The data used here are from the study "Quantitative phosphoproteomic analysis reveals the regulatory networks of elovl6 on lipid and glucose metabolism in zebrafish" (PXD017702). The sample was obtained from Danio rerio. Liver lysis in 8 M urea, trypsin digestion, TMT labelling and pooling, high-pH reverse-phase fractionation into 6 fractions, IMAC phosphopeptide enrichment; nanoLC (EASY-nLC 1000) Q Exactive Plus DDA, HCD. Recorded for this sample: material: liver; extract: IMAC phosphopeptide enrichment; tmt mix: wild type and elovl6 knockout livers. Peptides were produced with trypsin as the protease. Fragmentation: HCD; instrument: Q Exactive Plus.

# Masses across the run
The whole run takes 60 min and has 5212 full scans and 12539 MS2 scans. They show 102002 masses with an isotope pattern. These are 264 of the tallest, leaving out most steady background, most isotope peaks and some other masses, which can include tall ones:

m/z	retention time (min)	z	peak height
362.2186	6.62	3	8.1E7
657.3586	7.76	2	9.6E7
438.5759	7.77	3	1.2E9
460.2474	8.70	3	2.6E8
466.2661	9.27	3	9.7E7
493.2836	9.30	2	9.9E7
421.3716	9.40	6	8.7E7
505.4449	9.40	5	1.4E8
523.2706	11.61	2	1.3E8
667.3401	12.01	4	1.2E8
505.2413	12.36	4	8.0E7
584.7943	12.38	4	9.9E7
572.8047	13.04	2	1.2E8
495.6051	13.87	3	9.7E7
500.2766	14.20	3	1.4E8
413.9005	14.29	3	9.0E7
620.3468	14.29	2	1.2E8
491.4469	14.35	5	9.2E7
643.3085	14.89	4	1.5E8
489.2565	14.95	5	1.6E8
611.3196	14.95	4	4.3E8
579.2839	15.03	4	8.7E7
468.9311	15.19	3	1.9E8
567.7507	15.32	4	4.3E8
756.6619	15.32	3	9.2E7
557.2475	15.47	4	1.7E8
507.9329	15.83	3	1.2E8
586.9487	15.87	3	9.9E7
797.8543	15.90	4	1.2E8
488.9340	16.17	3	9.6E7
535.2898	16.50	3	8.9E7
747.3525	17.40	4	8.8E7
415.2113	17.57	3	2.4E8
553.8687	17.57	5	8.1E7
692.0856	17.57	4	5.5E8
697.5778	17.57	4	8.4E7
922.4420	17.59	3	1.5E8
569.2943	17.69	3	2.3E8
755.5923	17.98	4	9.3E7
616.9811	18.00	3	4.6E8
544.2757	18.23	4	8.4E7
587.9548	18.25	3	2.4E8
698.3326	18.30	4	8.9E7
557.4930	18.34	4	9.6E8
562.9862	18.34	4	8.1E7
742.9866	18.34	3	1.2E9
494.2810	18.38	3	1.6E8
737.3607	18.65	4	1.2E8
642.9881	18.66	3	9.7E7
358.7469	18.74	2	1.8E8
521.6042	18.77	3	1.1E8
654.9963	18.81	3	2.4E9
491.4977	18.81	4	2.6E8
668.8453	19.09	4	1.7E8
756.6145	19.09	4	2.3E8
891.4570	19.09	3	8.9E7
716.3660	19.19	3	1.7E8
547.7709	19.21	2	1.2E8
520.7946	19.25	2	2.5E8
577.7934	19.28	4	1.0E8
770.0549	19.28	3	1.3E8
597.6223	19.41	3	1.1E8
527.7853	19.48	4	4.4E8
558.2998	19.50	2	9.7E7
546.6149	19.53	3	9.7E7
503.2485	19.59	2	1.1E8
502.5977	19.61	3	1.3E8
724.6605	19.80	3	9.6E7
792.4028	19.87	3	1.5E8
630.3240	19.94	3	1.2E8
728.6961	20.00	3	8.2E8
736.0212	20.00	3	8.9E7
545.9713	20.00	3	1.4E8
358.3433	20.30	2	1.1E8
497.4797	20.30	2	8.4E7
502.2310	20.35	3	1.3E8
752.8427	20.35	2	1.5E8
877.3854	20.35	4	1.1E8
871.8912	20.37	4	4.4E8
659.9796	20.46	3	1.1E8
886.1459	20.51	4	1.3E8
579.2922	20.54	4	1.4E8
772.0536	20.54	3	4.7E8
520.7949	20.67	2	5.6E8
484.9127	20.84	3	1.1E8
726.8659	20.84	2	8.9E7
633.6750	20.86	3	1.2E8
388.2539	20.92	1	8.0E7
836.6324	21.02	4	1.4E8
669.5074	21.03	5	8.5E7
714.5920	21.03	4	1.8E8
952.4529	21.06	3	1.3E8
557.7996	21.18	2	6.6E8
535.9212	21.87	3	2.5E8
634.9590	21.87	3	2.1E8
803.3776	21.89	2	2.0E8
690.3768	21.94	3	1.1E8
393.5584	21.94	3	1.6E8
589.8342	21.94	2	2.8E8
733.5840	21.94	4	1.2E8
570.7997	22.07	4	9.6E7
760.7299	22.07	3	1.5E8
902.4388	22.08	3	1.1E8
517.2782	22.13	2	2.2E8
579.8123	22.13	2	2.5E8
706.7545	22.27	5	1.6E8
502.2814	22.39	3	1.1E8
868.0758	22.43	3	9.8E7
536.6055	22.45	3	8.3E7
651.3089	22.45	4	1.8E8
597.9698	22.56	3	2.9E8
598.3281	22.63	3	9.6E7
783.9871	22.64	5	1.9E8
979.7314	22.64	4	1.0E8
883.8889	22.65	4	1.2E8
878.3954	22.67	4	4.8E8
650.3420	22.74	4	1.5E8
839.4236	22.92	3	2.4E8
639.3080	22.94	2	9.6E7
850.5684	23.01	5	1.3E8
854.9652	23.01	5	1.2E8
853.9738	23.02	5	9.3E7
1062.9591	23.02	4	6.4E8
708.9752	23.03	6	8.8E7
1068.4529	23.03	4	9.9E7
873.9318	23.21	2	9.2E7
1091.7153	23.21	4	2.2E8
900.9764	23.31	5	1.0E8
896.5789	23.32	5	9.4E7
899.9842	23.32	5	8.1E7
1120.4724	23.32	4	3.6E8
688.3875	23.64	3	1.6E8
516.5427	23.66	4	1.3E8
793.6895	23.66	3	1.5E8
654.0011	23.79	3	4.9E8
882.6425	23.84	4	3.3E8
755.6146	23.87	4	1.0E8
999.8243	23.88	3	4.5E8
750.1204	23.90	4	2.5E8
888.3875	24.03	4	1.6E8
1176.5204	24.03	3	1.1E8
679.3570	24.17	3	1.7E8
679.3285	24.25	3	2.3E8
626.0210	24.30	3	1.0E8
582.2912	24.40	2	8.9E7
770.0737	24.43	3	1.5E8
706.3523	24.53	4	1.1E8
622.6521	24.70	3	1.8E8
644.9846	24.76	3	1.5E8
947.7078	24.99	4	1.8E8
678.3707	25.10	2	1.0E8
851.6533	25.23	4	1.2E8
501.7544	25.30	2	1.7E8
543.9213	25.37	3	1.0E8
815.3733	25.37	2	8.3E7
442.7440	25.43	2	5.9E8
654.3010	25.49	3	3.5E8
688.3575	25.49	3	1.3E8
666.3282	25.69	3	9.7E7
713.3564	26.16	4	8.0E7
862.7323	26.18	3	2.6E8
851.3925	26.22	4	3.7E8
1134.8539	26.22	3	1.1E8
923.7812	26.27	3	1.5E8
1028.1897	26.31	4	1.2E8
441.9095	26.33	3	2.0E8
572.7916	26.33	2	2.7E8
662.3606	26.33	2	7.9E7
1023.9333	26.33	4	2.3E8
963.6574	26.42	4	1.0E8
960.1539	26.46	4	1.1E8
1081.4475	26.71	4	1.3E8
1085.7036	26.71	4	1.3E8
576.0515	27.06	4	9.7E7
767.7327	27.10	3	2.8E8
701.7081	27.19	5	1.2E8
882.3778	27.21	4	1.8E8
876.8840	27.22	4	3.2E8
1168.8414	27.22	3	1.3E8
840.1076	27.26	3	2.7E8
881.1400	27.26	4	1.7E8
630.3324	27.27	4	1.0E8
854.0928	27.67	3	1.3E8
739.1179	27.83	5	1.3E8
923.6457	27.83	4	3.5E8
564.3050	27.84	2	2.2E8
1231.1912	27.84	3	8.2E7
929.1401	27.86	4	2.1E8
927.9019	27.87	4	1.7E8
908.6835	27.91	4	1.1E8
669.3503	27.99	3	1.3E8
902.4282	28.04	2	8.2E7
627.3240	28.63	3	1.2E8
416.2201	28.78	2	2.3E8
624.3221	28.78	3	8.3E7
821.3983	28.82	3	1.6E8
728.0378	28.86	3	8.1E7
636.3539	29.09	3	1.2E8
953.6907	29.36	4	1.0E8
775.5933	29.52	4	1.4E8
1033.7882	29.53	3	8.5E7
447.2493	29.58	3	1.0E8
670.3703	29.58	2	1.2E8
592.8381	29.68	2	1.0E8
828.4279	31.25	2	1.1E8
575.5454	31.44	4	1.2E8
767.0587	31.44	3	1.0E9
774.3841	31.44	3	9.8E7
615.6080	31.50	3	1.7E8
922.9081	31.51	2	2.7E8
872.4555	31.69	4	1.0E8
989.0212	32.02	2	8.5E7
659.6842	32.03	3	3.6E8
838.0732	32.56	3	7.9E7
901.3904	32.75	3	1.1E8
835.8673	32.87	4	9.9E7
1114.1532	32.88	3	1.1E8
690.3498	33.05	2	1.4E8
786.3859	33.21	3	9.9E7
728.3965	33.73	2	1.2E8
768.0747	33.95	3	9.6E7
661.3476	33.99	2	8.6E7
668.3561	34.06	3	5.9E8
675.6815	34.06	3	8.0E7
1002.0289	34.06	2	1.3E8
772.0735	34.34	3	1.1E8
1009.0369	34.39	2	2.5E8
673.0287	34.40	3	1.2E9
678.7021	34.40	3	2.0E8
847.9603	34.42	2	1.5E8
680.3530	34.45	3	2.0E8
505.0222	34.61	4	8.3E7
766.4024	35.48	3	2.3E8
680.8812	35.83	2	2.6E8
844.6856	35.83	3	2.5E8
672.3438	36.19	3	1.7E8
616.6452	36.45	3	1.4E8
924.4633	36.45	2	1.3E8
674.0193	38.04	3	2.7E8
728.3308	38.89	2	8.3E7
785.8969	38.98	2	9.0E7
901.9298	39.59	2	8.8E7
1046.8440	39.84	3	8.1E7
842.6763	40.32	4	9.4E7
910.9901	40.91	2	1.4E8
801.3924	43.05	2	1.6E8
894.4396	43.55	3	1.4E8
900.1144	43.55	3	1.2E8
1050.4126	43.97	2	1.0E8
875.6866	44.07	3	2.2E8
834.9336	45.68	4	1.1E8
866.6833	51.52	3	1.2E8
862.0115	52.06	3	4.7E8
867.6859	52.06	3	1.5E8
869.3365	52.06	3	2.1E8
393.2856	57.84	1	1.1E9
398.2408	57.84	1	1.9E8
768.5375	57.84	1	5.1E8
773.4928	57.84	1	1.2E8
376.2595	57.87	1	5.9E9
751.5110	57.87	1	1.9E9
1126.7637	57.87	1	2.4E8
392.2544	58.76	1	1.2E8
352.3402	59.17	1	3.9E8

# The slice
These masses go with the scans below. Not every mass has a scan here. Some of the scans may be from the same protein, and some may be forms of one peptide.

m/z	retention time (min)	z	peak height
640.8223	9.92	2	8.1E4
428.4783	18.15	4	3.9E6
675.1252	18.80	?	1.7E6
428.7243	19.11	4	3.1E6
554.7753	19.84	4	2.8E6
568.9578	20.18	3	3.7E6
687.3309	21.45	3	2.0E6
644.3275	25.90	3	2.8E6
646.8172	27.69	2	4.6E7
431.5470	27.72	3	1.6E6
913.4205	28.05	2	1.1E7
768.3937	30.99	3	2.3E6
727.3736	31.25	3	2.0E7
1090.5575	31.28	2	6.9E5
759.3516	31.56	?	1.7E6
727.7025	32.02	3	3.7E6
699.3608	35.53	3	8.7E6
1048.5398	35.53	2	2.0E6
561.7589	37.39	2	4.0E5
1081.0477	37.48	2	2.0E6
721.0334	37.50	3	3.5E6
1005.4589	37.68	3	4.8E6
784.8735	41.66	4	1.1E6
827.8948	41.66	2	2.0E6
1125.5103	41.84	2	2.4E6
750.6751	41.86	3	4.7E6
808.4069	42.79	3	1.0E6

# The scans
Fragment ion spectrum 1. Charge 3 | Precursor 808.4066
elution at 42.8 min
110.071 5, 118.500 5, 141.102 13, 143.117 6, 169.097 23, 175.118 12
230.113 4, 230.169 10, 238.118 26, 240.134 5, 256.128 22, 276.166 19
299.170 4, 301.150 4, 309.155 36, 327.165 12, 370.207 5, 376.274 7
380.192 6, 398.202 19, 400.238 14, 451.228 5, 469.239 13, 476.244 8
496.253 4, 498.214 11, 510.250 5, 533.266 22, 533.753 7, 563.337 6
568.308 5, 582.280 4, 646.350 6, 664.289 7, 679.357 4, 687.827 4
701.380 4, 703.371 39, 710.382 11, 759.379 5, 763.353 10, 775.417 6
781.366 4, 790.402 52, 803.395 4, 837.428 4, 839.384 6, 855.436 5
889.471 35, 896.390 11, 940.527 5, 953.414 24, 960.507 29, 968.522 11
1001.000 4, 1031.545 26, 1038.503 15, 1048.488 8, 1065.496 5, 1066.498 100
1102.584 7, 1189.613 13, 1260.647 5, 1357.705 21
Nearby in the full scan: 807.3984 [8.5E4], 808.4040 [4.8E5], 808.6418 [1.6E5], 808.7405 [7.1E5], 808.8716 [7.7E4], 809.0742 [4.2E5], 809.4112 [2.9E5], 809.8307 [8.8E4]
Peak identities:
  141.102 PA-CO internal
  169.097 PA internal
  175.118 y1
  230.113 y4-NH3²⁺
  230.169 intact tag
  238.118 PAS-H2O internal
  256.128 PAS internal
  276.166 y2
  299.170 GIGA internal
  301.150 ASAA internal
  327.165 PASA internal
  398.202 PASAA internal
  400.238 b2-H3PO4
  469.239 PASAAA internal
  476.244 y4
  498.214 b2
  533.266 y5
  646.350 y6
  664.289 b4-H2O
  679.357 y15²⁺
  703.371 y7
  763.353 b5-H2O
  781.366 b5
  790.402 y8
  855.436 b7-H3PO4
  889.471 y9
  896.390 b6
  953.414 b7
  960.507 y10
  968.522 b8-H3PO4
  1031.545 y11
  1038.503 a8
  1048.488 b8-H2O
  1066.498 b8
  1102.584 y12
  1189.613 y13
  1260.647 y14
  1357.705 y15
Ranked matches:
1. (tmt)-TS(ph)PSVDGIPASAAAVSGIGAETR [highly likely, 90%]
2. (tmt)-T(ph)SPSVDGIPASAAAVSGIGAETR [less likely, 5%]
From: RAB11-binding protein RELCH homolog (relch, Q6P6Y1)

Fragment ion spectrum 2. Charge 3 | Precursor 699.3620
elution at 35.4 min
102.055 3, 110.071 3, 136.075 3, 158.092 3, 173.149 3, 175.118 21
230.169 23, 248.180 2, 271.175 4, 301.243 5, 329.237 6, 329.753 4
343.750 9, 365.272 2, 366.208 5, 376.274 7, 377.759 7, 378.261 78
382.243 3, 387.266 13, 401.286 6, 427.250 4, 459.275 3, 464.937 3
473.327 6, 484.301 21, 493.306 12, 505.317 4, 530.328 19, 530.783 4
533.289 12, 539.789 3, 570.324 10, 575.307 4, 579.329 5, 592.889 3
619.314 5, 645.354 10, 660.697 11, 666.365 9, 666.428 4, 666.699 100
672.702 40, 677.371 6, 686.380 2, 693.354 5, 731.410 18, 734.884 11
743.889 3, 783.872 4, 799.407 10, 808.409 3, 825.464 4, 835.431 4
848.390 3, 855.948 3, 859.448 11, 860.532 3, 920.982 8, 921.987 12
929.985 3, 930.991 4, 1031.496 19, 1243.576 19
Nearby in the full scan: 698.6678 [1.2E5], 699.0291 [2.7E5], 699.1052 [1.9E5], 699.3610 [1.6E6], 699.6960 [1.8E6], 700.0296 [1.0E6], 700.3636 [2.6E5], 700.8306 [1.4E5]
Peak identities:
  102.055 Imm-E
  158.092 y1-NH3
  175.118 y1
  230.169 intact tag
  271.175 y2-NH3
  301.243 a1
  329.237 b1
  343.750 b2²⁺
  378.261 b3-H3PO4²⁺
  401.286 y3
  427.250 b3²⁺
  484.301 b5-H3PO4²⁺
  530.328 y4
  533.289 b5²⁺
  570.324 b7-H3PO4²⁺
  619.314 b7²⁺
  645.354 y5
  666.699 parent-H3PO4³⁺
  677.371 b9-H3PO4²⁺
  693.354 parent-H2O³⁺
  734.884 b10-H3PO4²⁺
  783.872 b10²⁺
  799.407 b11-H3PO4²⁺
  835.431 y13-H3PO4²⁺
  848.390 b11²⁺
  855.948 b12-H3PO4²⁺
  859.448 y7
  1031.496 y9
  1243.576 y11
Ranked matches:
1. (tmt)-VK(tmt)S(ph)PDGDVDDELLR [almost certain, 99%]
From: Uncharacterized protein si:dkeyp-121d4.3 isoform X1 (si:dkeyp-121d4.3, A0ACD6B5J0)

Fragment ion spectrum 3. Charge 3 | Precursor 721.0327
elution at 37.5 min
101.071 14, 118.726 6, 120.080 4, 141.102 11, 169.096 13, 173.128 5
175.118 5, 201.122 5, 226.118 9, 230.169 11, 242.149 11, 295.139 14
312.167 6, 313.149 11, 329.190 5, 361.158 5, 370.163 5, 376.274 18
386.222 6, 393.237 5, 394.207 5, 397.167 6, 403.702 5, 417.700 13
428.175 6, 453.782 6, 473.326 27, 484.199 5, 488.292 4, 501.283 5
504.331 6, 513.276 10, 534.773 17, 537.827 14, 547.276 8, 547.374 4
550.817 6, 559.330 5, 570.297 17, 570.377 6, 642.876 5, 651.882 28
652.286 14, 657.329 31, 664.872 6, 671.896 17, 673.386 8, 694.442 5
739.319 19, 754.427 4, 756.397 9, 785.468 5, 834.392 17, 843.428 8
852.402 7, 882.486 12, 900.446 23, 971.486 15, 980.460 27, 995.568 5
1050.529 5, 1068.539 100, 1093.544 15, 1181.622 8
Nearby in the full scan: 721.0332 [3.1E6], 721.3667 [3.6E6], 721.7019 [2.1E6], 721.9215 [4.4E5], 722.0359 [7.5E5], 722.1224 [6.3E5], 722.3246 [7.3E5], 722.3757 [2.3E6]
Peak identities:
  101.071 Imm-Q
  141.102 PA-CO internal
  169.096 PA internal
  173.128 SL-CO internal
  175.118 y1
  201.122 SL internal
  226.118 PAG internal
  230.169 intact tag
  242.149 LQ internal
  312.167 y3-NH3
  313.149 PAGS internal
  329.190 y3
  386.222 b2-H3PO4
  484.199 b2
  513.276 y5
  534.773 y12²⁺
  570.297 y6
  652.286 b4
  657.329 y7
  739.319 b5
  754.427 b6-H3PO4
  756.397 y8
  834.392 b6-H2O
  843.428 y9
  852.402 b6
  882.486 b7-H3PO4
  900.446 y10
  971.486 y11
  980.460 b7
  995.568 b8-H3PO4
  1050.529 y12-H2O
  1068.539 y12
  1093.544 b8
  1181.622 y13
Ranked matches:
1. (tmt)-SS(ph)PASLQLPAGSVSGPSPGR [about even, 50%]
2. (tmt)-S(ph)SPASLQLPAGSVSGPSPGR [about even, 45%]
From: WW domain-containing transcription regulator 1 (wwtr1, Q307I6)

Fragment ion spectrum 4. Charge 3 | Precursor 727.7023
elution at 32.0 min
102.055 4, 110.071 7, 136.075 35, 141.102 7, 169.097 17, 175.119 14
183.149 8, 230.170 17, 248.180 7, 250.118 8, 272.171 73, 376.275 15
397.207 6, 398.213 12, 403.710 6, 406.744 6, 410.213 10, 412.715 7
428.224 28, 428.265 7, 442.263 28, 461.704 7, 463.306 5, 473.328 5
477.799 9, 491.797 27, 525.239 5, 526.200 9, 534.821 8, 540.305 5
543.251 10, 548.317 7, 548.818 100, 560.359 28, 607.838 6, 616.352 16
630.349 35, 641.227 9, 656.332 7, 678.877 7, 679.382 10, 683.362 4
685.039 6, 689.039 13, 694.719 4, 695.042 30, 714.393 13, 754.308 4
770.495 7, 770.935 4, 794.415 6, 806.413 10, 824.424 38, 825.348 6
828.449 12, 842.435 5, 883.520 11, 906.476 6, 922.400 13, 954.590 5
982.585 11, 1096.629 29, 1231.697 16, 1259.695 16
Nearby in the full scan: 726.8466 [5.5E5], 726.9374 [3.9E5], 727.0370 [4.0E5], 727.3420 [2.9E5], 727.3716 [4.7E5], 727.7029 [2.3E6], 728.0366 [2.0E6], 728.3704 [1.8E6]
Peak identities:
  102.055 Imm-E
  136.075 Imm-Y
  141.102 PA-CO internal
  169.097 PA internal
  175.119 y1
  230.170 intact tag
  272.171 y2
  397.207 PALN(deam) internal
  406.744 b5²⁺
  412.715 y8-H3PO4²⁺
  428.224 y4-H3PO4
  442.263 b6²⁺
  461.704 y8²⁺
  491.797 b7²⁺
  526.200 y4
  540.305 b8-NH3²⁺
  543.251 y5-H3PO4
  548.818 b8²⁺
  630.349 b9²⁺
  641.227 y5
  656.332 y6-H3PO4
  678.877 b10²⁺
  679.382 b10²⁺+i
  695.042 parent-H3PO4³⁺
  714.393 b11²⁺
  754.308 y6
  770.935 b12²⁺
  824.424 y8-H3PO4
  825.348 y7
  828.449 b13²⁺
  883.520 b6
  906.476 b15-H3PO4²⁺
  922.400 y8
  954.590 a7
  982.585 b7
  1096.629 b8
  1231.697 a9
  1259.695 b9
Ranked matches:
1. (tmt)-RPETVAVNYPALN(deam)S(ph)SPR [highly likely, 90%]
From: E3 SUMO-protein ligase PIAS4-A (pias4a, F1R4C4)

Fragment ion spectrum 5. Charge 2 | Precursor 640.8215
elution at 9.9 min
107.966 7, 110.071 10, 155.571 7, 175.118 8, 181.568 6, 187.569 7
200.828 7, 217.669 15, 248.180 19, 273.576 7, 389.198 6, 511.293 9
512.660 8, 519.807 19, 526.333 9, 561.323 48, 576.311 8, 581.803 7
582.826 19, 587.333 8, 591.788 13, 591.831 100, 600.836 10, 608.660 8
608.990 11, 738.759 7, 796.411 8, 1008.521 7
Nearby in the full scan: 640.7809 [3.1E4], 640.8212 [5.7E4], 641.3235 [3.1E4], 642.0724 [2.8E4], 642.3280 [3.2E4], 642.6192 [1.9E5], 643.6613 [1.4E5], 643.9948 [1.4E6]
Peak identities: no assignments
Ranked matches: unknown

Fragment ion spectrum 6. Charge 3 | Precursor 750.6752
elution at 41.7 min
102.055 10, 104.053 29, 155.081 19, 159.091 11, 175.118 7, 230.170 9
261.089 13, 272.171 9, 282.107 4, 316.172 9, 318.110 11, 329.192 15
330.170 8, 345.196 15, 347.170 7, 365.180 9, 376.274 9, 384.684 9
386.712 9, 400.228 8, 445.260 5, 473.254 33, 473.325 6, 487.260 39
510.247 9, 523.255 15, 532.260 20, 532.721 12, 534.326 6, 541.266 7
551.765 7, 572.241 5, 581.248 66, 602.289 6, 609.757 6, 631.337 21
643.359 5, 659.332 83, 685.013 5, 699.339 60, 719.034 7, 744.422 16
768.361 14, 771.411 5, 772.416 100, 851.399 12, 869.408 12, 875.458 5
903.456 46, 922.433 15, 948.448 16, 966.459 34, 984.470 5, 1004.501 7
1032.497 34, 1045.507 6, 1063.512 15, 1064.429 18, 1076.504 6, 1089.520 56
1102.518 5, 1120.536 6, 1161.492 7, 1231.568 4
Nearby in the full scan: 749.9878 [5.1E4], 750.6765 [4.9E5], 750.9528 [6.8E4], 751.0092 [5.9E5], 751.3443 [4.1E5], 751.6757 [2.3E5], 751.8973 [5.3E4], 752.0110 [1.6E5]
Peak identities:
  102.055 Imm-E
  104.053 Imm-M
  155.081 GP internal
  159.091 Imm-W
  175.118 y1
  230.170 intact tag
  261.089 ME internal
  272.171 y2
  318.110 MEG internal
  329.192 y3
  345.196 b1
  384.684 y8-H3PO4²⁺
  400.228 y4
  445.260 a2
  473.254 b2
  487.260 y5
  532.260 y11-H3PO4²⁺
  532.721 y10²⁺
  572.241 y11-H2O²⁺
  581.248 y11²⁺
  602.289 y6
  609.757 y12²⁺
  631.337 a3
  659.332 b3
  699.339 y7
  744.422 a4
  768.361 y8-H3PO4
  772.416 b4
  869.408 y9-H3PO4
  875.458 a5
  903.456 b5
  966.459 y10-H3PO4
  1004.501 a6
  1032.497 b6
  1063.512 y11-H3PO4
  1064.429 y10
  1089.520 b7
  1120.536 y12-H3PO4
  1161.492 y11
Ranked matches:
1. (tmt)-DQWLMEGPPTS(ph)PDSAGPR [almost certain, 99%]
From: Paralemmin-3 (palm3, A1A5V2)

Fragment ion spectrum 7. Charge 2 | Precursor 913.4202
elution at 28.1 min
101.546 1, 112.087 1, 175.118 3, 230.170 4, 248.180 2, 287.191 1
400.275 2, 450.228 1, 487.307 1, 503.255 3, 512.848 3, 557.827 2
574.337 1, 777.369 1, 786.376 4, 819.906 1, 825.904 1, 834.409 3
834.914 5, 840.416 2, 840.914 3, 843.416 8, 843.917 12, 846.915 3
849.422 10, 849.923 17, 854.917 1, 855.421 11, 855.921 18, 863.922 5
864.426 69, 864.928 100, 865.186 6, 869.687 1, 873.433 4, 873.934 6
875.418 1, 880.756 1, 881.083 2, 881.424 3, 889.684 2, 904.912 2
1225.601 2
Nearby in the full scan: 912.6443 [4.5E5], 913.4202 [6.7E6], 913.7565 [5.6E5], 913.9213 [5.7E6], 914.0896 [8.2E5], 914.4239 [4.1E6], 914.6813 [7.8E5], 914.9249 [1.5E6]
Peak identities: no assignments
Ranked matches: unidentified

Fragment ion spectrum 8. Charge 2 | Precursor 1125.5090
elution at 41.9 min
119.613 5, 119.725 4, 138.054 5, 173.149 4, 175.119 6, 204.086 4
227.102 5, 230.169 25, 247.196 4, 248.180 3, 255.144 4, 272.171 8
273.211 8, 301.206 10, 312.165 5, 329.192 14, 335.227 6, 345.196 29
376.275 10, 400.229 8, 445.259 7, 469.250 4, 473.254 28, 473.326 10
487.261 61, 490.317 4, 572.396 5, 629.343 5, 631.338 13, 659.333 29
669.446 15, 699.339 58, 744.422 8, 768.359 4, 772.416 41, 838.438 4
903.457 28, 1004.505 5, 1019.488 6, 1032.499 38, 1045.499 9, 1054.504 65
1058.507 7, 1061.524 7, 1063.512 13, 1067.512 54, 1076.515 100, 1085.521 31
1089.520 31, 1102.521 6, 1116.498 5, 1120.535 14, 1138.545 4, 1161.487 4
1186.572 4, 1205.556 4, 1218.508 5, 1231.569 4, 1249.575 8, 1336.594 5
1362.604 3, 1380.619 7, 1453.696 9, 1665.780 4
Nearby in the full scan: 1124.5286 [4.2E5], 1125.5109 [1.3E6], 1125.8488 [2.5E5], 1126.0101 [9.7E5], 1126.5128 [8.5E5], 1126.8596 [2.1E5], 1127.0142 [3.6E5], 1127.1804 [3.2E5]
Same neutral mass as scan 6, in a different charge state and at about the same time. The peaks in common include that scan's b7, y1, y2, y3, y4, y5, y7 and y11.
Peak identities:
  175.119 y1
  230.169 intact tag
  255.144 y2-NH3
  272.171 y2
  312.165 y3-NH3
  329.192 y3
  345.196 b1
  400.229 y4
  445.259 a2
  469.250 y5-H2O
  473.254 b2
  487.261 y5
  631.338 a3
  659.333 b3
  699.339 y7
  744.422 a4
  768.359 y8-H3PO4
  772.416 b4
  903.457 b5
  1004.505 a6
  1032.499 b6
  1061.524 a7
  1063.512 y11-H3PO4
  1076.515 parent-H3PO4²⁺
  1089.520 b7
  1116.498 parent-H2O²⁺
  1120.535 y12-H3PO4
  1161.487 y11
  1186.572 b8
  1218.508 y12
  1249.575 y13-H3PO4
  1380.619 y14-H3PO4
  1453.696 b11-H3PO4
  1665.780 b13-H3PO4
Ranked matches:
1. (tmt)-DQWLMEGPPTS(ph)PDSAGPR [highly likely, 95%]
From: Paralemmin-3 (palm3, A1A5V2)

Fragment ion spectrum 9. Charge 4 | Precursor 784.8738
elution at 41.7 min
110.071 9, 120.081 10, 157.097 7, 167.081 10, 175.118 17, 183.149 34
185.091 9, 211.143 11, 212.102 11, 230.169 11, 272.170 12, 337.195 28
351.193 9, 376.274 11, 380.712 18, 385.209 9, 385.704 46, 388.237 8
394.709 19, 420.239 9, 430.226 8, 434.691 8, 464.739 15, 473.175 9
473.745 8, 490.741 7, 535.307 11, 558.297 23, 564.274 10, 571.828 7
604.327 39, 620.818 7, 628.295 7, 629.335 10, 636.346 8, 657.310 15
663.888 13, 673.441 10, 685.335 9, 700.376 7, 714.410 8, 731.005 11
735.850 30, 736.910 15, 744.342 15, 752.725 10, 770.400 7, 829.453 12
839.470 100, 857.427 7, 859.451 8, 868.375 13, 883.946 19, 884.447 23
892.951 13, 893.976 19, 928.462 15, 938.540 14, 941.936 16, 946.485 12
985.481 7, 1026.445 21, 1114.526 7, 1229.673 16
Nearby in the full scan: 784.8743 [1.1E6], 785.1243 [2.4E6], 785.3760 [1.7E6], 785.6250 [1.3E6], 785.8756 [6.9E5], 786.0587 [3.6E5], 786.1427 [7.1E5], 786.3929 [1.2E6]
Peak identities:
  110.071 Imm-H
  120.081 Imm-F
  175.118 y1
  230.169 intact tag
  388.237 b2
  420.239 y8²⁺
  535.307 b3
  558.297 y5
  604.327 b4-H3PO4
  628.295 y18³⁺
  629.335 y6
  839.470 y8
  859.451 b7-H3PO4
  868.375 b6-H2O
  892.951 y18-H3PO4²⁺
  938.540 y9
  941.936 y18²⁺
  946.485 b8-H3PO4
  1026.445 b8-H2O
  1229.673 y12
Ranked matches:
1. (tmt)-SAFS(ph)PSASPLPNSTSS(ph)PGHVPLAPNTAR [about even, 45%]
2. (tmt)-SAFS(ph)PSASPLPNS(ph)TSSPGHVPLAPNTAR [less likely, 20%]
3. (tmt)-SAFS(ph)PSASPLPNSTS(ph)SPGHVPLAPNTAR [less likely, 15%]
4. (tmt)-SAFS(ph)PSASPLPNST(ph)SSPGHVPLAPNTAR [less likely, 10%]
From: Transcription factor ETV6 isoform X1 (etv6, A0AC58J558)

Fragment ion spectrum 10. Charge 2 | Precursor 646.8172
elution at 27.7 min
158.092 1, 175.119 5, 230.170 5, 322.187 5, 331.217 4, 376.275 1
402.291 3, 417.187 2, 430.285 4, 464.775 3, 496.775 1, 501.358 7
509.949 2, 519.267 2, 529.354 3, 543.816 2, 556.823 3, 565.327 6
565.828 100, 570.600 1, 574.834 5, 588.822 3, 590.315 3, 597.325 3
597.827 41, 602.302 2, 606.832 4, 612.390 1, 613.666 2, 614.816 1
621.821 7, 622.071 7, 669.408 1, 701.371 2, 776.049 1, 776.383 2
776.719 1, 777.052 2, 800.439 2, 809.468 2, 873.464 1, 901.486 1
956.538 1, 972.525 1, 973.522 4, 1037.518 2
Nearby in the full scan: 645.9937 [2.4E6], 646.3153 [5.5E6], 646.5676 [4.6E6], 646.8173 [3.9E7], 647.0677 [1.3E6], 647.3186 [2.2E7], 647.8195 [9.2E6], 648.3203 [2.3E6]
Peak identities:
  158.092 y1-NH3
  175.119 y1
  230.170 intact tag
  322.187 y2
  331.217 b1
  402.291 a2
  430.285 b2
  501.358 a3
  519.267 y5-H3PO4
  529.354 b3
  597.827 parent-H3PO4²⁺
  612.390 b4-CH4SO
  614.816 parent-CH4SO²⁺
  669.408 b5-CH4SO
  873.464 b7-H3PO4
Ranked matches:
1. (tmt)-TVVM(ox)GAS(ph)FR [almost certain, 99%]
From: Transaldolase (taldo1, Q6P6Y0)

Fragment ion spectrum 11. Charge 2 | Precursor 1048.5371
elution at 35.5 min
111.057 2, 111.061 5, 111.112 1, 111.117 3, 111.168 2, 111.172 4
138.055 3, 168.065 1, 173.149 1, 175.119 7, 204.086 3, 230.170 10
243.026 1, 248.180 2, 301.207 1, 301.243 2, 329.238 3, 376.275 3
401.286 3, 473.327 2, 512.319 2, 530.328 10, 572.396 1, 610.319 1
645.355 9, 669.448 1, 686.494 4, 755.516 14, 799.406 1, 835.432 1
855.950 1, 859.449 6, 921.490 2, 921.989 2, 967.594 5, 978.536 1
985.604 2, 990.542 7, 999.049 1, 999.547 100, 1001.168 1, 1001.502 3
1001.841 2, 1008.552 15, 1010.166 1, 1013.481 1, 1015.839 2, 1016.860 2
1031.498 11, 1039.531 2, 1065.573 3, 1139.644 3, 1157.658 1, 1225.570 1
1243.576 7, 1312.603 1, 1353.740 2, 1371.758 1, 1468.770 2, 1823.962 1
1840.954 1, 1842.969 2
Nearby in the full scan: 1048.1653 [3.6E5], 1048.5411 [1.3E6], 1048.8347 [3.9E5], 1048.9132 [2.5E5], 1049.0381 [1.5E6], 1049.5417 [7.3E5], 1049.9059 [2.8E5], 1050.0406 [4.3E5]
The same neutral mass as scan 2, at another charge and at about the same time. Recurring here: scan 2's b1, y1, y3, y4, y5, y7, y9 and y11.
Peak identities:
  175.119 y1
  230.170 intact tag
  301.243 a1
  329.238 b1
  401.286 y3
  512.319 y4-H2O
  530.328 y4
  645.355 y5
  686.494 b2
  755.516 b3-H3PO4
  799.406 b11-H3PO4²⁺
  835.432 y13-H3PO4²⁺
  855.950 b12-H3PO4²⁺
  859.449 y7
  967.594 b5-H3PO4
  999.547 parent-H3PO4²⁺
  1013.481 y9-H2O
  1031.498 y9
  1039.531 parent-H2O²⁺
  1065.573 b5
  1139.644 b7-H3PO4
  1225.570 y11-H2O
  1243.576 y11
  1312.603 y12-H3PO4
  1353.740 b9-H3PO4
  1468.770 b10-H3PO4
  1823.962 b13-H3PO4
Ranked matches:
1. (tmt)-VK(tmt)S(ph)PDGDVDDELLR [almost certain, 99%]
From: Uncharacterized protein si:dkeyp-121d4.3 isoform X1 (si:dkeyp-121d4.3, A0ACD6B5J0)

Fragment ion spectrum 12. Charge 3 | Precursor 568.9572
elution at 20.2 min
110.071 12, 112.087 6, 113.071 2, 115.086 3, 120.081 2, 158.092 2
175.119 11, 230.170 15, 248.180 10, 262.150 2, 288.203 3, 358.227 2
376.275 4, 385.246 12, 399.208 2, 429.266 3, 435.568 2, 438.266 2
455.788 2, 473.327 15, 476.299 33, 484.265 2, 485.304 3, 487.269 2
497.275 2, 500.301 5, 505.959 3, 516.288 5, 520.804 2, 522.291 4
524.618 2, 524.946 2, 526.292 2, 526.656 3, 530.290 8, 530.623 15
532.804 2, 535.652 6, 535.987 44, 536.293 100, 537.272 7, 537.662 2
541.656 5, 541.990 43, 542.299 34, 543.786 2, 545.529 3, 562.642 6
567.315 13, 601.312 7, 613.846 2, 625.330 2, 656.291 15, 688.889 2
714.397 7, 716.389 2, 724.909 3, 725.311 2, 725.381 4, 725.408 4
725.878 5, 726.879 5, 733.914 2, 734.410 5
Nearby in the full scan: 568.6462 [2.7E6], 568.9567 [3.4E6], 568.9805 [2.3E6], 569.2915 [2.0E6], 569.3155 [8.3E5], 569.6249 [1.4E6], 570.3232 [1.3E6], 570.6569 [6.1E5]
Peak identities:
  110.071 Imm-H
  112.087 Imm-R-NH3
  158.092 y1-NH3
  175.119 y1
  230.170 intact tag
  262.150 y2
  358.227 b1
  385.246 b5²⁺
  399.208 y3
  429.266 b2
  476.299 b7-H3PO4²⁺
  500.301 b3
  516.288 b7-H2O²⁺
  536.293 parent-H3PO4³⁺
  625.330 y11-H3PO4²⁺
  656.291 y5
  725.311 y6-H3PO4
Ranked matches:
1. (tmt)-QAALRIS(ph)PC(cam)HSR [almost certain, 99%]
From: Kazrin, periplakin interacting protein b isoform X1 (kaznb, A0A8M6Z133)

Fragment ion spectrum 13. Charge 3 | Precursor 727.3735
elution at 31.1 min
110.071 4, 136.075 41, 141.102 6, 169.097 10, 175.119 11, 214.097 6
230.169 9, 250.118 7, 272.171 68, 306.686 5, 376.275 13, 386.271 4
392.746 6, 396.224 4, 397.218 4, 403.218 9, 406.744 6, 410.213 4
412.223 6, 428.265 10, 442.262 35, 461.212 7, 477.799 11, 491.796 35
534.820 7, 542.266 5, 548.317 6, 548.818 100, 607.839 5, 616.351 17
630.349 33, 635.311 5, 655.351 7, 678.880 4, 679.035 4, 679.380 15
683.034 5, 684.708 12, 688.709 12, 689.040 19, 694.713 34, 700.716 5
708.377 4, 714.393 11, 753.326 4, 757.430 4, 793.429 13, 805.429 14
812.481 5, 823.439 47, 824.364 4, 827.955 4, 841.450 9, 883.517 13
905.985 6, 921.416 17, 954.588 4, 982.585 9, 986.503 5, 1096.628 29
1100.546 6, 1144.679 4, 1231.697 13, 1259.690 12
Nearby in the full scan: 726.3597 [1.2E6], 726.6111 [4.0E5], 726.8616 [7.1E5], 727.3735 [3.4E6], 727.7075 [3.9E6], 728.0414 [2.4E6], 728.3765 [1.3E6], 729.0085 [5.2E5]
Relative to scan 4, this peptide measures about 0.99 Da lighter. Recurring here: scan 4's b8, b8²⁺, b9, b9²⁺, b10²⁺, b11²⁺, y1 and y2. Shifted by that mass, divided by the ion's charge: that scan's b13²⁺ to 827.955, y6 to 753.326, y7 to 824.364, y8 to 921.416, y8²⁺ to 461.212.
Peak identities:
  136.075 Imm-Y
  141.102 PA-CO internal
  169.097 PA internal
  175.119 y1
  230.169 intact tag
  272.171 y2
  306.686 b3²⁺
  386.271 b1
  396.224 PALN internal
  406.744 b5²⁺
  412.223 y8-H3PO4²⁺
  442.262 b6²⁺
  461.212 y8²⁺
  491.796 b7²⁺
  542.266 y5-H3PO4
  548.818 b8²⁺
  630.349 b9²⁺
  655.351 y6-H3PO4
  678.880 b10²⁺
  694.713 parent-H3PO4³⁺
  714.393 b11²⁺
  753.326 y6
  812.481 b5
  823.439 y8-H3PO4
  824.364 y7
  827.955 b13²⁺
  883.517 b6
  905.985 b15-H3PO4²⁺
  921.416 y8
  954.588 a7
  982.585 b7
  986.503 y9-H3PO4
  1096.628 b8
  1100.546 y10-H3PO4
  1231.697 a9
  1259.690 b9
Ranked matches:
1. (tmt)-RPETVAVNYPALNSS(ph)PR [highly likely, 95%]
From: E3 SUMO-protein ligase PIAS4-A (pias4a, F1R4C4)

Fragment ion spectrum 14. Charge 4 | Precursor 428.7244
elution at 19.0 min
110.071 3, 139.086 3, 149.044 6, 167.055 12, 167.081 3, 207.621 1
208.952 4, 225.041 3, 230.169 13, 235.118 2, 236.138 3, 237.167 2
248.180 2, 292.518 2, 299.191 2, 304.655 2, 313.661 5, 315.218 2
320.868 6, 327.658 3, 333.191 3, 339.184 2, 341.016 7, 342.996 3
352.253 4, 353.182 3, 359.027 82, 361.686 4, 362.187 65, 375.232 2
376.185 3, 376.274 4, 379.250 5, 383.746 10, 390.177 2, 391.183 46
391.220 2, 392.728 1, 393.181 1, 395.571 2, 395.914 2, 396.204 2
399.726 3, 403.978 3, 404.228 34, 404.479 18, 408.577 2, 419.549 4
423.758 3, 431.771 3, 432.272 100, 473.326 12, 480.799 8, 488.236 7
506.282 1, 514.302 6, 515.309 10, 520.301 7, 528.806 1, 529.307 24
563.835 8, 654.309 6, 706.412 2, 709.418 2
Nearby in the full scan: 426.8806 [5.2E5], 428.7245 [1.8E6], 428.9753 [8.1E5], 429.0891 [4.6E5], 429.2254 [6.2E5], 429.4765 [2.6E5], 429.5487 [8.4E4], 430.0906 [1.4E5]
Peak identities:
  110.071 Imm-H
  230.169 intact tag
  237.167 y2²⁺
  315.218 y3²⁺
  320.868 y6³⁺
  375.232 y4-NH3²⁺
  376.274 y1
  383.746 y4²⁺
  391.220 PHR internal
  403.978 parent-H3PO4⁴⁺
  404.228 parent-H3PO4⁴⁺+i
  404.479 parent-H3PO4⁴⁺+2i
  423.758 y5-NH3²⁺
  432.272 y5²⁺
  473.326 y2
  480.799 y6²⁺
  515.309 y7-H3PO4²⁺
  563.835 y8-H3PO4²⁺
Ranked matches:
1. (tmt)-C(cam)PPS(ph)PPHRPK(tmt) picked at isotope +1 [almost certain, 99%]
From: KH homology domain-containing protein 4 (khdc4, Q6NZ18)

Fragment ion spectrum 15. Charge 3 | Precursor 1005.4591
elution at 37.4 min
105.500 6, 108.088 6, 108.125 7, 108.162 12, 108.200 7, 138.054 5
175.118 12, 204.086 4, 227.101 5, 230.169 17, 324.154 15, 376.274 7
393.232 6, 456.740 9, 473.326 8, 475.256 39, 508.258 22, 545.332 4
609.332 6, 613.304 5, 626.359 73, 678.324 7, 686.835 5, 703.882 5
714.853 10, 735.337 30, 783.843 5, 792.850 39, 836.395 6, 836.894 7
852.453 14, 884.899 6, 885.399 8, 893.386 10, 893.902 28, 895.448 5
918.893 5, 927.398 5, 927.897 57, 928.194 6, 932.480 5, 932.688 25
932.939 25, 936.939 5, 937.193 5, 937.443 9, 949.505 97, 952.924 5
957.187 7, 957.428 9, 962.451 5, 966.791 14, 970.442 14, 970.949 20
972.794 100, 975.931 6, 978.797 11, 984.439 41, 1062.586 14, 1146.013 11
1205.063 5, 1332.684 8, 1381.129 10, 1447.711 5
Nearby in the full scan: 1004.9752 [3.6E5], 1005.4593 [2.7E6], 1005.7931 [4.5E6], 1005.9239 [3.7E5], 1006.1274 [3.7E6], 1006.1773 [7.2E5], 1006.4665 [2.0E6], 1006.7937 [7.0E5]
Peak identities:
  175.118 y1
  227.101 PE internal
  230.169 intact tag
  324.154 PPE internal
  393.232 b1
  456.740 b5²⁺
  475.256 y9²⁺
  508.258 b2
  609.332 y6-NH3
  613.304 b8²⁺
  626.359 y6
  735.337 b10²⁺
  783.843 b11-H2O²⁺
  792.850 b11²⁺
  852.453 y8
  893.386 b13²⁺
  895.448 b5-NH3
  927.897 b14-H3PO4²⁺
  932.480 y9-NH3
  949.505 y9
  972.794 parent-H3PO4³⁺
  984.439 b15-H3PO4²⁺
  1062.586 y10
  1146.013 b18-H3PO4²⁺
  1205.063 y22-H3PO4²⁺
  1332.684 y13-H3PO4
  1447.711 y14-H3PO4
Ranked matches:
1. (tmt)-YDFTRPSEEDDSNS(ph)IPPEPGPLSR [almost certain, 98%]
From: Tetratricopeptide repeat protein 7A isoform X1 (ttc7a, A0AC58H3X2)

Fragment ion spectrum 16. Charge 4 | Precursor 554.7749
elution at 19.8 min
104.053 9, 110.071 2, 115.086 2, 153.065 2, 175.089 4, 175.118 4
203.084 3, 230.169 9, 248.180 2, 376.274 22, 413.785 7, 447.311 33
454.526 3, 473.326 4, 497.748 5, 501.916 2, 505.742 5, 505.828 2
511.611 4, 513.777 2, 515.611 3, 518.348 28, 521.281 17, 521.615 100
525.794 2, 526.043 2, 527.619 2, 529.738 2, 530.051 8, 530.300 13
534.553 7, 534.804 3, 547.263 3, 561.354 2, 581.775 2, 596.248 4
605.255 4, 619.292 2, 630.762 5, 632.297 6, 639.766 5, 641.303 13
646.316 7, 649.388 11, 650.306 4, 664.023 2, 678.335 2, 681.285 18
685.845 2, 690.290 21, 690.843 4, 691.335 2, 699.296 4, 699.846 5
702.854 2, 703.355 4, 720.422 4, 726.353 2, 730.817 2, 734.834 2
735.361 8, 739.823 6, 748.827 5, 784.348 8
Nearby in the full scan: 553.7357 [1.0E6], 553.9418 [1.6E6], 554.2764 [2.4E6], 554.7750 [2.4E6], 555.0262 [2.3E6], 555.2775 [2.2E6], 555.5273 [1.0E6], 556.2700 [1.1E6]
Peak identities:
  104.053 Imm-M
  110.071 Imm-H
  230.169 intact tag
  376.274 y1
  447.311 y2
  505.742 b7-H3PO4²⁺
  518.348 y3
  596.248 b8-H2O²⁺
  605.255 b8²⁺
  639.766 b9-H2O²⁺
  649.388 y4
  650.306 b10-H3PO4²⁺
  690.290 b10-H2O²⁺
  699.296 b10²⁺
  699.846 b11-H3PO4²⁺
  720.422 y5
  735.361 b12-H3PO4²⁺
  739.823 b11-H2O²⁺
  748.827 b11²⁺
  784.348 b12²⁺
Ranked matches:
1. (tmt)-RSHSES(ph)DTSTVAMAAK(tmt) [about even, 55%]
2. (tmt)-RSHS(ph)ESDTSTVAMAAK(tmt) [less likely, 30%]
3. (tmt)-RS(ph)HSESDTSTVAMAAK(tmt) [less likely, 10%]
From: Protein ARK2N isoform X1 (ark2n, A0A8M2B7W2)

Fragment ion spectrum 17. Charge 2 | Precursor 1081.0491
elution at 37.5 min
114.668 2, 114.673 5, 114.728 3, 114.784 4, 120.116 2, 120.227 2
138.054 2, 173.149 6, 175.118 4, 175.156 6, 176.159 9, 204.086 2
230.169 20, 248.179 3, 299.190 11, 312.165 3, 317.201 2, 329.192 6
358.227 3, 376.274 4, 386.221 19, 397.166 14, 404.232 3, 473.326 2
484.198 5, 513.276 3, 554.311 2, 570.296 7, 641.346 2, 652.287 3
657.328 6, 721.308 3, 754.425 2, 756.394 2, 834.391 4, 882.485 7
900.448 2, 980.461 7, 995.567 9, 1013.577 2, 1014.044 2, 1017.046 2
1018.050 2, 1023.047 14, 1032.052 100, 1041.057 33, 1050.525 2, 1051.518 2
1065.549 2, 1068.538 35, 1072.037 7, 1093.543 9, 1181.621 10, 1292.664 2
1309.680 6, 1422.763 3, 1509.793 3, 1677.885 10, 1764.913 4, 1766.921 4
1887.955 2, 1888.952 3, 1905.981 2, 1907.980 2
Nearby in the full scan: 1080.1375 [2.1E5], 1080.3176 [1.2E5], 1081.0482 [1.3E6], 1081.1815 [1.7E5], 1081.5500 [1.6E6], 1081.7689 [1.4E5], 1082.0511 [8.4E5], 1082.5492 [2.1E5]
Peak identities:
  175.118 y1
  230.169 intact tag
  312.165 y3-NH3
  329.192 y3
  386.221 b2-H3PO4
  397.166 b1
  484.198 b2
  513.276 y5
  554.311 b4-H3PO4
  570.296 y6
  641.346 b5-H3PO4
  652.287 b4
  657.328 y7
  721.308 b5-H2O
  754.425 b6-H3PO4
  756.394 y8
  834.391 b6-H2O
  882.485 b7-H3PO4
  900.448 y10
  980.461 b7
  995.567 b8-H3PO4
  1032.052 parent-H3PO4²⁺
  1050.525 y12-H2O
  1051.518 y12-NH3
  1065.549 a8
  1068.538 y12
  1072.037 parent-H2O²⁺
  1093.543 b8
  1181.621 y13
  1292.664 y14-NH3
  1309.680 y14
  1422.763 y15
  1509.793 y16
  1677.885 y18
  1764.913 y19
Ranked matches:
1. (tmt)-S(ph)SPASLQLPAGSVSGPSPGR [more likely than not, 75%]
2. (tmt)-SS(ph)PASLQLPAGSVSGPSPGR [less likely, 20%]
From: WW domain-containing transcription regulator 1 (wwtr1, Q307I6)

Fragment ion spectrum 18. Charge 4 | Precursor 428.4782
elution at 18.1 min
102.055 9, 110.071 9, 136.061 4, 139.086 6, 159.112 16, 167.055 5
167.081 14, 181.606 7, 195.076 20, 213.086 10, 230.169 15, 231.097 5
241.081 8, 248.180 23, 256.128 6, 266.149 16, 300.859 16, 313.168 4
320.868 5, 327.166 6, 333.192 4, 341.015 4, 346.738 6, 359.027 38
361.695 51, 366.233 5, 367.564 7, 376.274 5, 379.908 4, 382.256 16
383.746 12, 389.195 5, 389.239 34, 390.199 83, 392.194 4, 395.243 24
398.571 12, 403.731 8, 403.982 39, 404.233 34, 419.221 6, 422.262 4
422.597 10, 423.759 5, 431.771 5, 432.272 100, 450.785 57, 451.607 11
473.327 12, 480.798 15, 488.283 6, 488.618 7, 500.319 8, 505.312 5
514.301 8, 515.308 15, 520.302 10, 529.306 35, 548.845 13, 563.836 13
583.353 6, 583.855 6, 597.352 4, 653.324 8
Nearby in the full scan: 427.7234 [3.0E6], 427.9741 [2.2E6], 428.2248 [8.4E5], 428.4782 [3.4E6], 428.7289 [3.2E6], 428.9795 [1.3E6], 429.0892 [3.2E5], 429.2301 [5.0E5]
Peak identities:
  110.071 Imm-H
  230.169 intact tag
  320.868 y6³⁺
  376.274 y1
  383.746 y4²⁺
  390.199 b1
  403.982 parent-H3PO4⁴⁺
  404.233 parent-H3PO4⁴⁺+i
  423.759 y5-NH3²⁺
  432.272 y5²⁺
  473.327 y2
  480.798 y6²⁺
  515.308 y7-H3PO4²⁺
  563.836 y8-H3PO4²⁺
  653.324 b4-H3PO4
Ranked matches:
1. (tmt)-C(cam)PPS(ph)PPHRPK(tmt) [almost certain, 99%]
From: KH homology domain-containing protein 4 (khdc4, Q6NZ18)

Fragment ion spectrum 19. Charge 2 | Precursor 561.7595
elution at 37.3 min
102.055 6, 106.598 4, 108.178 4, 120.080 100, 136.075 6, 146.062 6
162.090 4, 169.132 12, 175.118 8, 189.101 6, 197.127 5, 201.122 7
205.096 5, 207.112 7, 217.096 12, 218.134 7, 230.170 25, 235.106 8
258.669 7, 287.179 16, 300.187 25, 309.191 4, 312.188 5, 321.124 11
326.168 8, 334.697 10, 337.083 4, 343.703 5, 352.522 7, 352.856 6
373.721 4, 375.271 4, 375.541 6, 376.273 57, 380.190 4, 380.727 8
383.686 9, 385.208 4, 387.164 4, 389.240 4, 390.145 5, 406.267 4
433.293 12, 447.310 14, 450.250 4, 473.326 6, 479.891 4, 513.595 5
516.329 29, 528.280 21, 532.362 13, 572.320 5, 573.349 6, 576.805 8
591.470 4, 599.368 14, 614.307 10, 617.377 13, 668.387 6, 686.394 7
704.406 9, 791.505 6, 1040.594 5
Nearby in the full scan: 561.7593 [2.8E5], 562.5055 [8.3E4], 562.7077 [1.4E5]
Peak identities:
  120.080 Imm-F
  146.062 a1
  230.170 intact tag
  309.191 y4-H3PO4²⁺
  321.124 b2
  376.273 y1
  390.145 b3-H2O
  447.310 y2
  516.329 y3-H3PO4
  614.307 y3
  617.377 y4-H3PO4
  704.406 y5-H3PO4
Ranked matches:
1. (ac)-MFSTS(ph)AK(tmt) [almost certain, 98%]
From: Small ribosomal subunit protein eS7 (rps7, P62084)

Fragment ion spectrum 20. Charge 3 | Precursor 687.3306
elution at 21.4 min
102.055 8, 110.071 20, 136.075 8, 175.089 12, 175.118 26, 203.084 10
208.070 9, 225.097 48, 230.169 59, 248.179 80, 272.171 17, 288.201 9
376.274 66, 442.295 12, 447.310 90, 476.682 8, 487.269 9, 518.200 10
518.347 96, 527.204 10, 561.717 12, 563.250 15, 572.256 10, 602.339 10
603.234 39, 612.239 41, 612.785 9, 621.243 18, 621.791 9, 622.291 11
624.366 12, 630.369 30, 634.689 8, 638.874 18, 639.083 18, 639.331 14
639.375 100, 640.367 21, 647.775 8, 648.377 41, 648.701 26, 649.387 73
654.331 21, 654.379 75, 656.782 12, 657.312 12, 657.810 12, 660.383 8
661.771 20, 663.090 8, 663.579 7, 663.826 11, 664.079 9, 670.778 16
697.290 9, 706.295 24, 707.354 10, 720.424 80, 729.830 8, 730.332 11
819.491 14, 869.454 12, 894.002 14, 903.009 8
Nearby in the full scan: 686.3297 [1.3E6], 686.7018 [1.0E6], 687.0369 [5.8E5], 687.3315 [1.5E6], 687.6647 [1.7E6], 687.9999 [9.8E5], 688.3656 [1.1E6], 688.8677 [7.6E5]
Peak identities:
  102.055 Imm-E
  110.071 Imm-H
  175.089 AM-CO internal
  203.084 AM internal
  230.169 intact tag
  376.274 y1
  447.310 y2
  476.682 b6²⁺
  518.200 b7-H2O²⁺
  518.347 y3
  527.204 b7²⁺
  561.717 b8-H2O²⁺
  572.256 b9-H3PO4²⁺
  612.239 b9-H2O²⁺
  621.243 b9²⁺
  621.791 b10-H3PO4²⁺
  622.291 b10-H3PO4²⁺+i
  649.387 y4
  657.312 b11-H3PO4²⁺
  657.810 b11-H3PO4²⁺+i
  661.771 b10-H2O²⁺
  670.778 b10²⁺
  697.290 b11-H2O²⁺
  706.295 b11²⁺
  720.424 y5
  819.491 y6
Ranked matches:
1. (tmt)-SHS(ph)ESDTSTVAMAAK(tmt) [about even, 50%]
2. (tmt)-S(ph)HSESDTSTVAMAAK(tmt) [less likely, 30%]
3. (tmt)-SHSES(ph)DTSTVAMAAK(tmt) [less likely, 15%]
From: Protein ARK2N isoform X1 (ark2n, A0A8M2B7W2)

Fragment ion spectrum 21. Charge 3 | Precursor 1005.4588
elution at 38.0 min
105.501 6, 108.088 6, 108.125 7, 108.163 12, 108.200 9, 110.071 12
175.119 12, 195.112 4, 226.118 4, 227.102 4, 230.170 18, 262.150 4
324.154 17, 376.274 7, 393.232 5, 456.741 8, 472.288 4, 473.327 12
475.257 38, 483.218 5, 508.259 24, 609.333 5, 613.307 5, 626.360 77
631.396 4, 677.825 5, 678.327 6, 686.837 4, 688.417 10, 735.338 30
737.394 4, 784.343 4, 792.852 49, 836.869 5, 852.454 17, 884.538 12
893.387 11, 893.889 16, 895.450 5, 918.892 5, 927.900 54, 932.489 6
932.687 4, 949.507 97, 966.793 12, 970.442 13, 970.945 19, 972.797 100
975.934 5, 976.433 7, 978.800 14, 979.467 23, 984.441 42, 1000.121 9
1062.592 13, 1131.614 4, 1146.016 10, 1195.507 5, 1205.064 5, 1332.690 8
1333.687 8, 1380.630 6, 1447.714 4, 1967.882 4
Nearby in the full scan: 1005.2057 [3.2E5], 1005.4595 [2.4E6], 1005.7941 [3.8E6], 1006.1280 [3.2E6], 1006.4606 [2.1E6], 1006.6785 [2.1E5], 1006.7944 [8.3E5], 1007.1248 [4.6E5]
The same precursor as scan 15. The peaks in common include that scan's b11²⁺, b13²⁺, y1, y6, y8, y9, y9²⁺ and y10.
Peak identities:
  175.119 y1
  195.112 PP internal
  227.102 PE internal
  230.170 intact tag
  262.150 y2
  324.154 PPE internal
  393.232 b1
  456.741 b5²⁺
  472.288 y4
  475.257 y9²⁺
  508.259 b2
  609.333 y6-NH3
  613.307 b8²⁺
  626.360 y6
  677.825 b9²⁺
  678.327 b9²⁺+i
  735.338 b10²⁺
  737.394 y7-H2O
  784.343 b11-NH3²⁺
  792.852 b11²⁺
  852.454 y8
  893.387 b13²⁺
  893.889 b13²⁺+i
  895.450 b5-NH3
  927.900 b14-H3PO4²⁺
  932.489 y9-NH3
  949.507 y9
  972.797 parent-H3PO4³⁺
  984.441 b15-H3PO4²⁺
  1062.592 y10
  1131.614 y11-H3PO4
  1146.016 b18-H3PO4²⁺
  1205.064 y22-H3PO4²⁺
  1332.690 y13-H3PO4
  1333.687 y13-H3PO4+i
  1447.714 y14-H3PO4
  1967.882 b15-H3PO4
Ranked matches:
1. (tmt)-YDFTRPSEEDDSNS(ph)IPPEPGPLSR [almost certain, 99%]
From: Tetratricopeptide repeat protein 7A isoform X1 (ttc7a, A0AC58H3X2)

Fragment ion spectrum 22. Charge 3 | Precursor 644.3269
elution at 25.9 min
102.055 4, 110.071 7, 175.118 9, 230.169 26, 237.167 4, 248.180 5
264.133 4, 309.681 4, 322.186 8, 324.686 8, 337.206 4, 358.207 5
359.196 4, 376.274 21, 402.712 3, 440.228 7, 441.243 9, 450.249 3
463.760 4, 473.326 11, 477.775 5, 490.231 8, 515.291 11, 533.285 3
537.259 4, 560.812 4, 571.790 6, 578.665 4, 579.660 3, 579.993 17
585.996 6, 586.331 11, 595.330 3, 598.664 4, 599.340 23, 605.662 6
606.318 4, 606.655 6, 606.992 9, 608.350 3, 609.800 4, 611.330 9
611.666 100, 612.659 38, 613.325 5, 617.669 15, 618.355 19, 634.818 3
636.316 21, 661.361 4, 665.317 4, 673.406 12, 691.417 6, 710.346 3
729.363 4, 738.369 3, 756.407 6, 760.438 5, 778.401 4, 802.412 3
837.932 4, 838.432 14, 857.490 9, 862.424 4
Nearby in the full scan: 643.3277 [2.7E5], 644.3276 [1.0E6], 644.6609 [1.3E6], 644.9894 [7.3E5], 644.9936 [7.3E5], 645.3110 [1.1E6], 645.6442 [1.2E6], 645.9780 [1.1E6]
Peak identities:
  230.169 intact tag
  337.206 y4-H2O²⁺
  376.274 y1
  440.228 b5²⁺
  477.775 y7-H3PO4²⁺
  571.790 b8-H3PO4²⁺
  599.340 y9-H3PO4²⁺
  611.666 parent-H3PO4³⁺
  636.316 b3
  673.406 y4-H2O
  691.417 y4
  729.363 b11-H3PO4²⁺
  760.438 y5-H3PO4
  857.490 y6-H3PO4
  862.424 b5-NH3
Ranked matches:
1. (tmt)-YQDSRPPS(ph)SLDK(tmt) [highly likely, 95%]
2. (tmt)-YQDSRPPSS(ph)LDK(tmt) [less likely, 5%]
From: USP6 N-terminal-like protein (usp6nl, A0A8M2BC35)

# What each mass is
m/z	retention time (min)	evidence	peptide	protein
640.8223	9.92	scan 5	unassigned	-
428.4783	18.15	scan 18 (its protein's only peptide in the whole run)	(tmt)-C(cam)PPS(ph)PPHRPK(tmt)	khdc4 (rests on one peptide)
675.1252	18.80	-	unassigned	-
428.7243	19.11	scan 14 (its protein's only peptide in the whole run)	(tmt)-C(cam)PPS(ph)PPHRPK(tmt) picked at isotope +1	khdc4 (rests on one peptide)
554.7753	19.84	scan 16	(tmt)-RSHSES(ph)DTSTVAMAAK(tmt) (site uncertain)	ark2n
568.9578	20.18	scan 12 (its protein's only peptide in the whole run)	(tmt)-QAALRIS(ph)PC(cam)HSR	kaznb (rests on one peptide)
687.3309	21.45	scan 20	(tmt)-SHS(ph)ESDTSTVAMAAK(tmt) (site uncertain)	ark2n
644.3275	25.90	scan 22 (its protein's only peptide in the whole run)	(tmt)-YQDSRPPS(ph)SLDK(tmt) (site uncertain)	usp6nl (rests on one peptide)
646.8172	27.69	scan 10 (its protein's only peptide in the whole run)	(tmt)-TVVM(ox)GAS(ph)FR	taldo1 (rests on one peptide)
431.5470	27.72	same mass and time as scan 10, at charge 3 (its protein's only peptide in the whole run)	(tmt)-TVVM(ox)GAS(ph)FR	taldo1 (rests on one peptide)
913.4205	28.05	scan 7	unassigned	-
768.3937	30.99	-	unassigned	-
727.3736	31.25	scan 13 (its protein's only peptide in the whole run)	(tmt)-RPETVAVNYPALNSS(ph)PR	pias4a (rests on one peptide)
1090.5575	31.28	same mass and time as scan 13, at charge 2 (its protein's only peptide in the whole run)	(tmt)-RPETVAVNYPALNSS(ph)PR	pias4a (rests on one peptide)
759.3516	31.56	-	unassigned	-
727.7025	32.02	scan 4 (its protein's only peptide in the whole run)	(tmt)-RPETVAVNYPALN(deam)S(ph)SPR	pias4a (rests on one peptide)
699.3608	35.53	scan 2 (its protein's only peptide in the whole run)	(tmt)-VK(tmt)S(ph)PDGDVDDELLR	si:dkeyp-121d4.3 (rests on one peptide)
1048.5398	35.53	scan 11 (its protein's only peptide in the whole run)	(tmt)-VK(tmt)S(ph)PDGDVDDELLR	si:dkeyp-121d4.3 (rests on one peptide)
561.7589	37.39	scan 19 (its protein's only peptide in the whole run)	(ac)-MFSTS(ph)AK(tmt)	rps7 (rests on one peptide)
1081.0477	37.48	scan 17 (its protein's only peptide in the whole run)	(tmt)-S(ph)SPASLQLPAGSVSGPSPGR (site uncertain)	wwtr1 (rests on one peptide)
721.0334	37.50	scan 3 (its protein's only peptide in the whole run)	(tmt)-SS(ph)PASLQLPAGSVSGPSPGR (site uncertain)	wwtr1 (rests on one peptide)
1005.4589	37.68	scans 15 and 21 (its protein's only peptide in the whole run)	(tmt)-YDFTRPSEEDDSNS(ph)IPPEPGPLSR	ttc7a (rests on one peptide)
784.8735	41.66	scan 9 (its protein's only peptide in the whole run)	(tmt)-SAFS(ph)PSASPLPNSTSS(ph)PGHVPLAPNTAR (site uncertain)	etv6 (rests on one peptide)
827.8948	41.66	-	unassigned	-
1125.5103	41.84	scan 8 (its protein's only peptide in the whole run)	(tmt)-DQWLMEGPPTS(ph)PDSAGPR	palm3 (rests on one peptide)
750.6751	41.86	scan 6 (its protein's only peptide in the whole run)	(tmt)-DQWLMEGPPTS(ph)PDSAGPR	palm3 (rests on one peptide)
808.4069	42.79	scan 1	(tmt)-TS(ph)PSVDGIPASAAAVSGIGAETR (site uncertain)	relch

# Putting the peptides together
- Scans 16 and 20: 2 peptides of Protein ARK2N isoform X1 (ark2n, A0A8M2B7W2). These scans cover residues 133-148 of its 353 residues.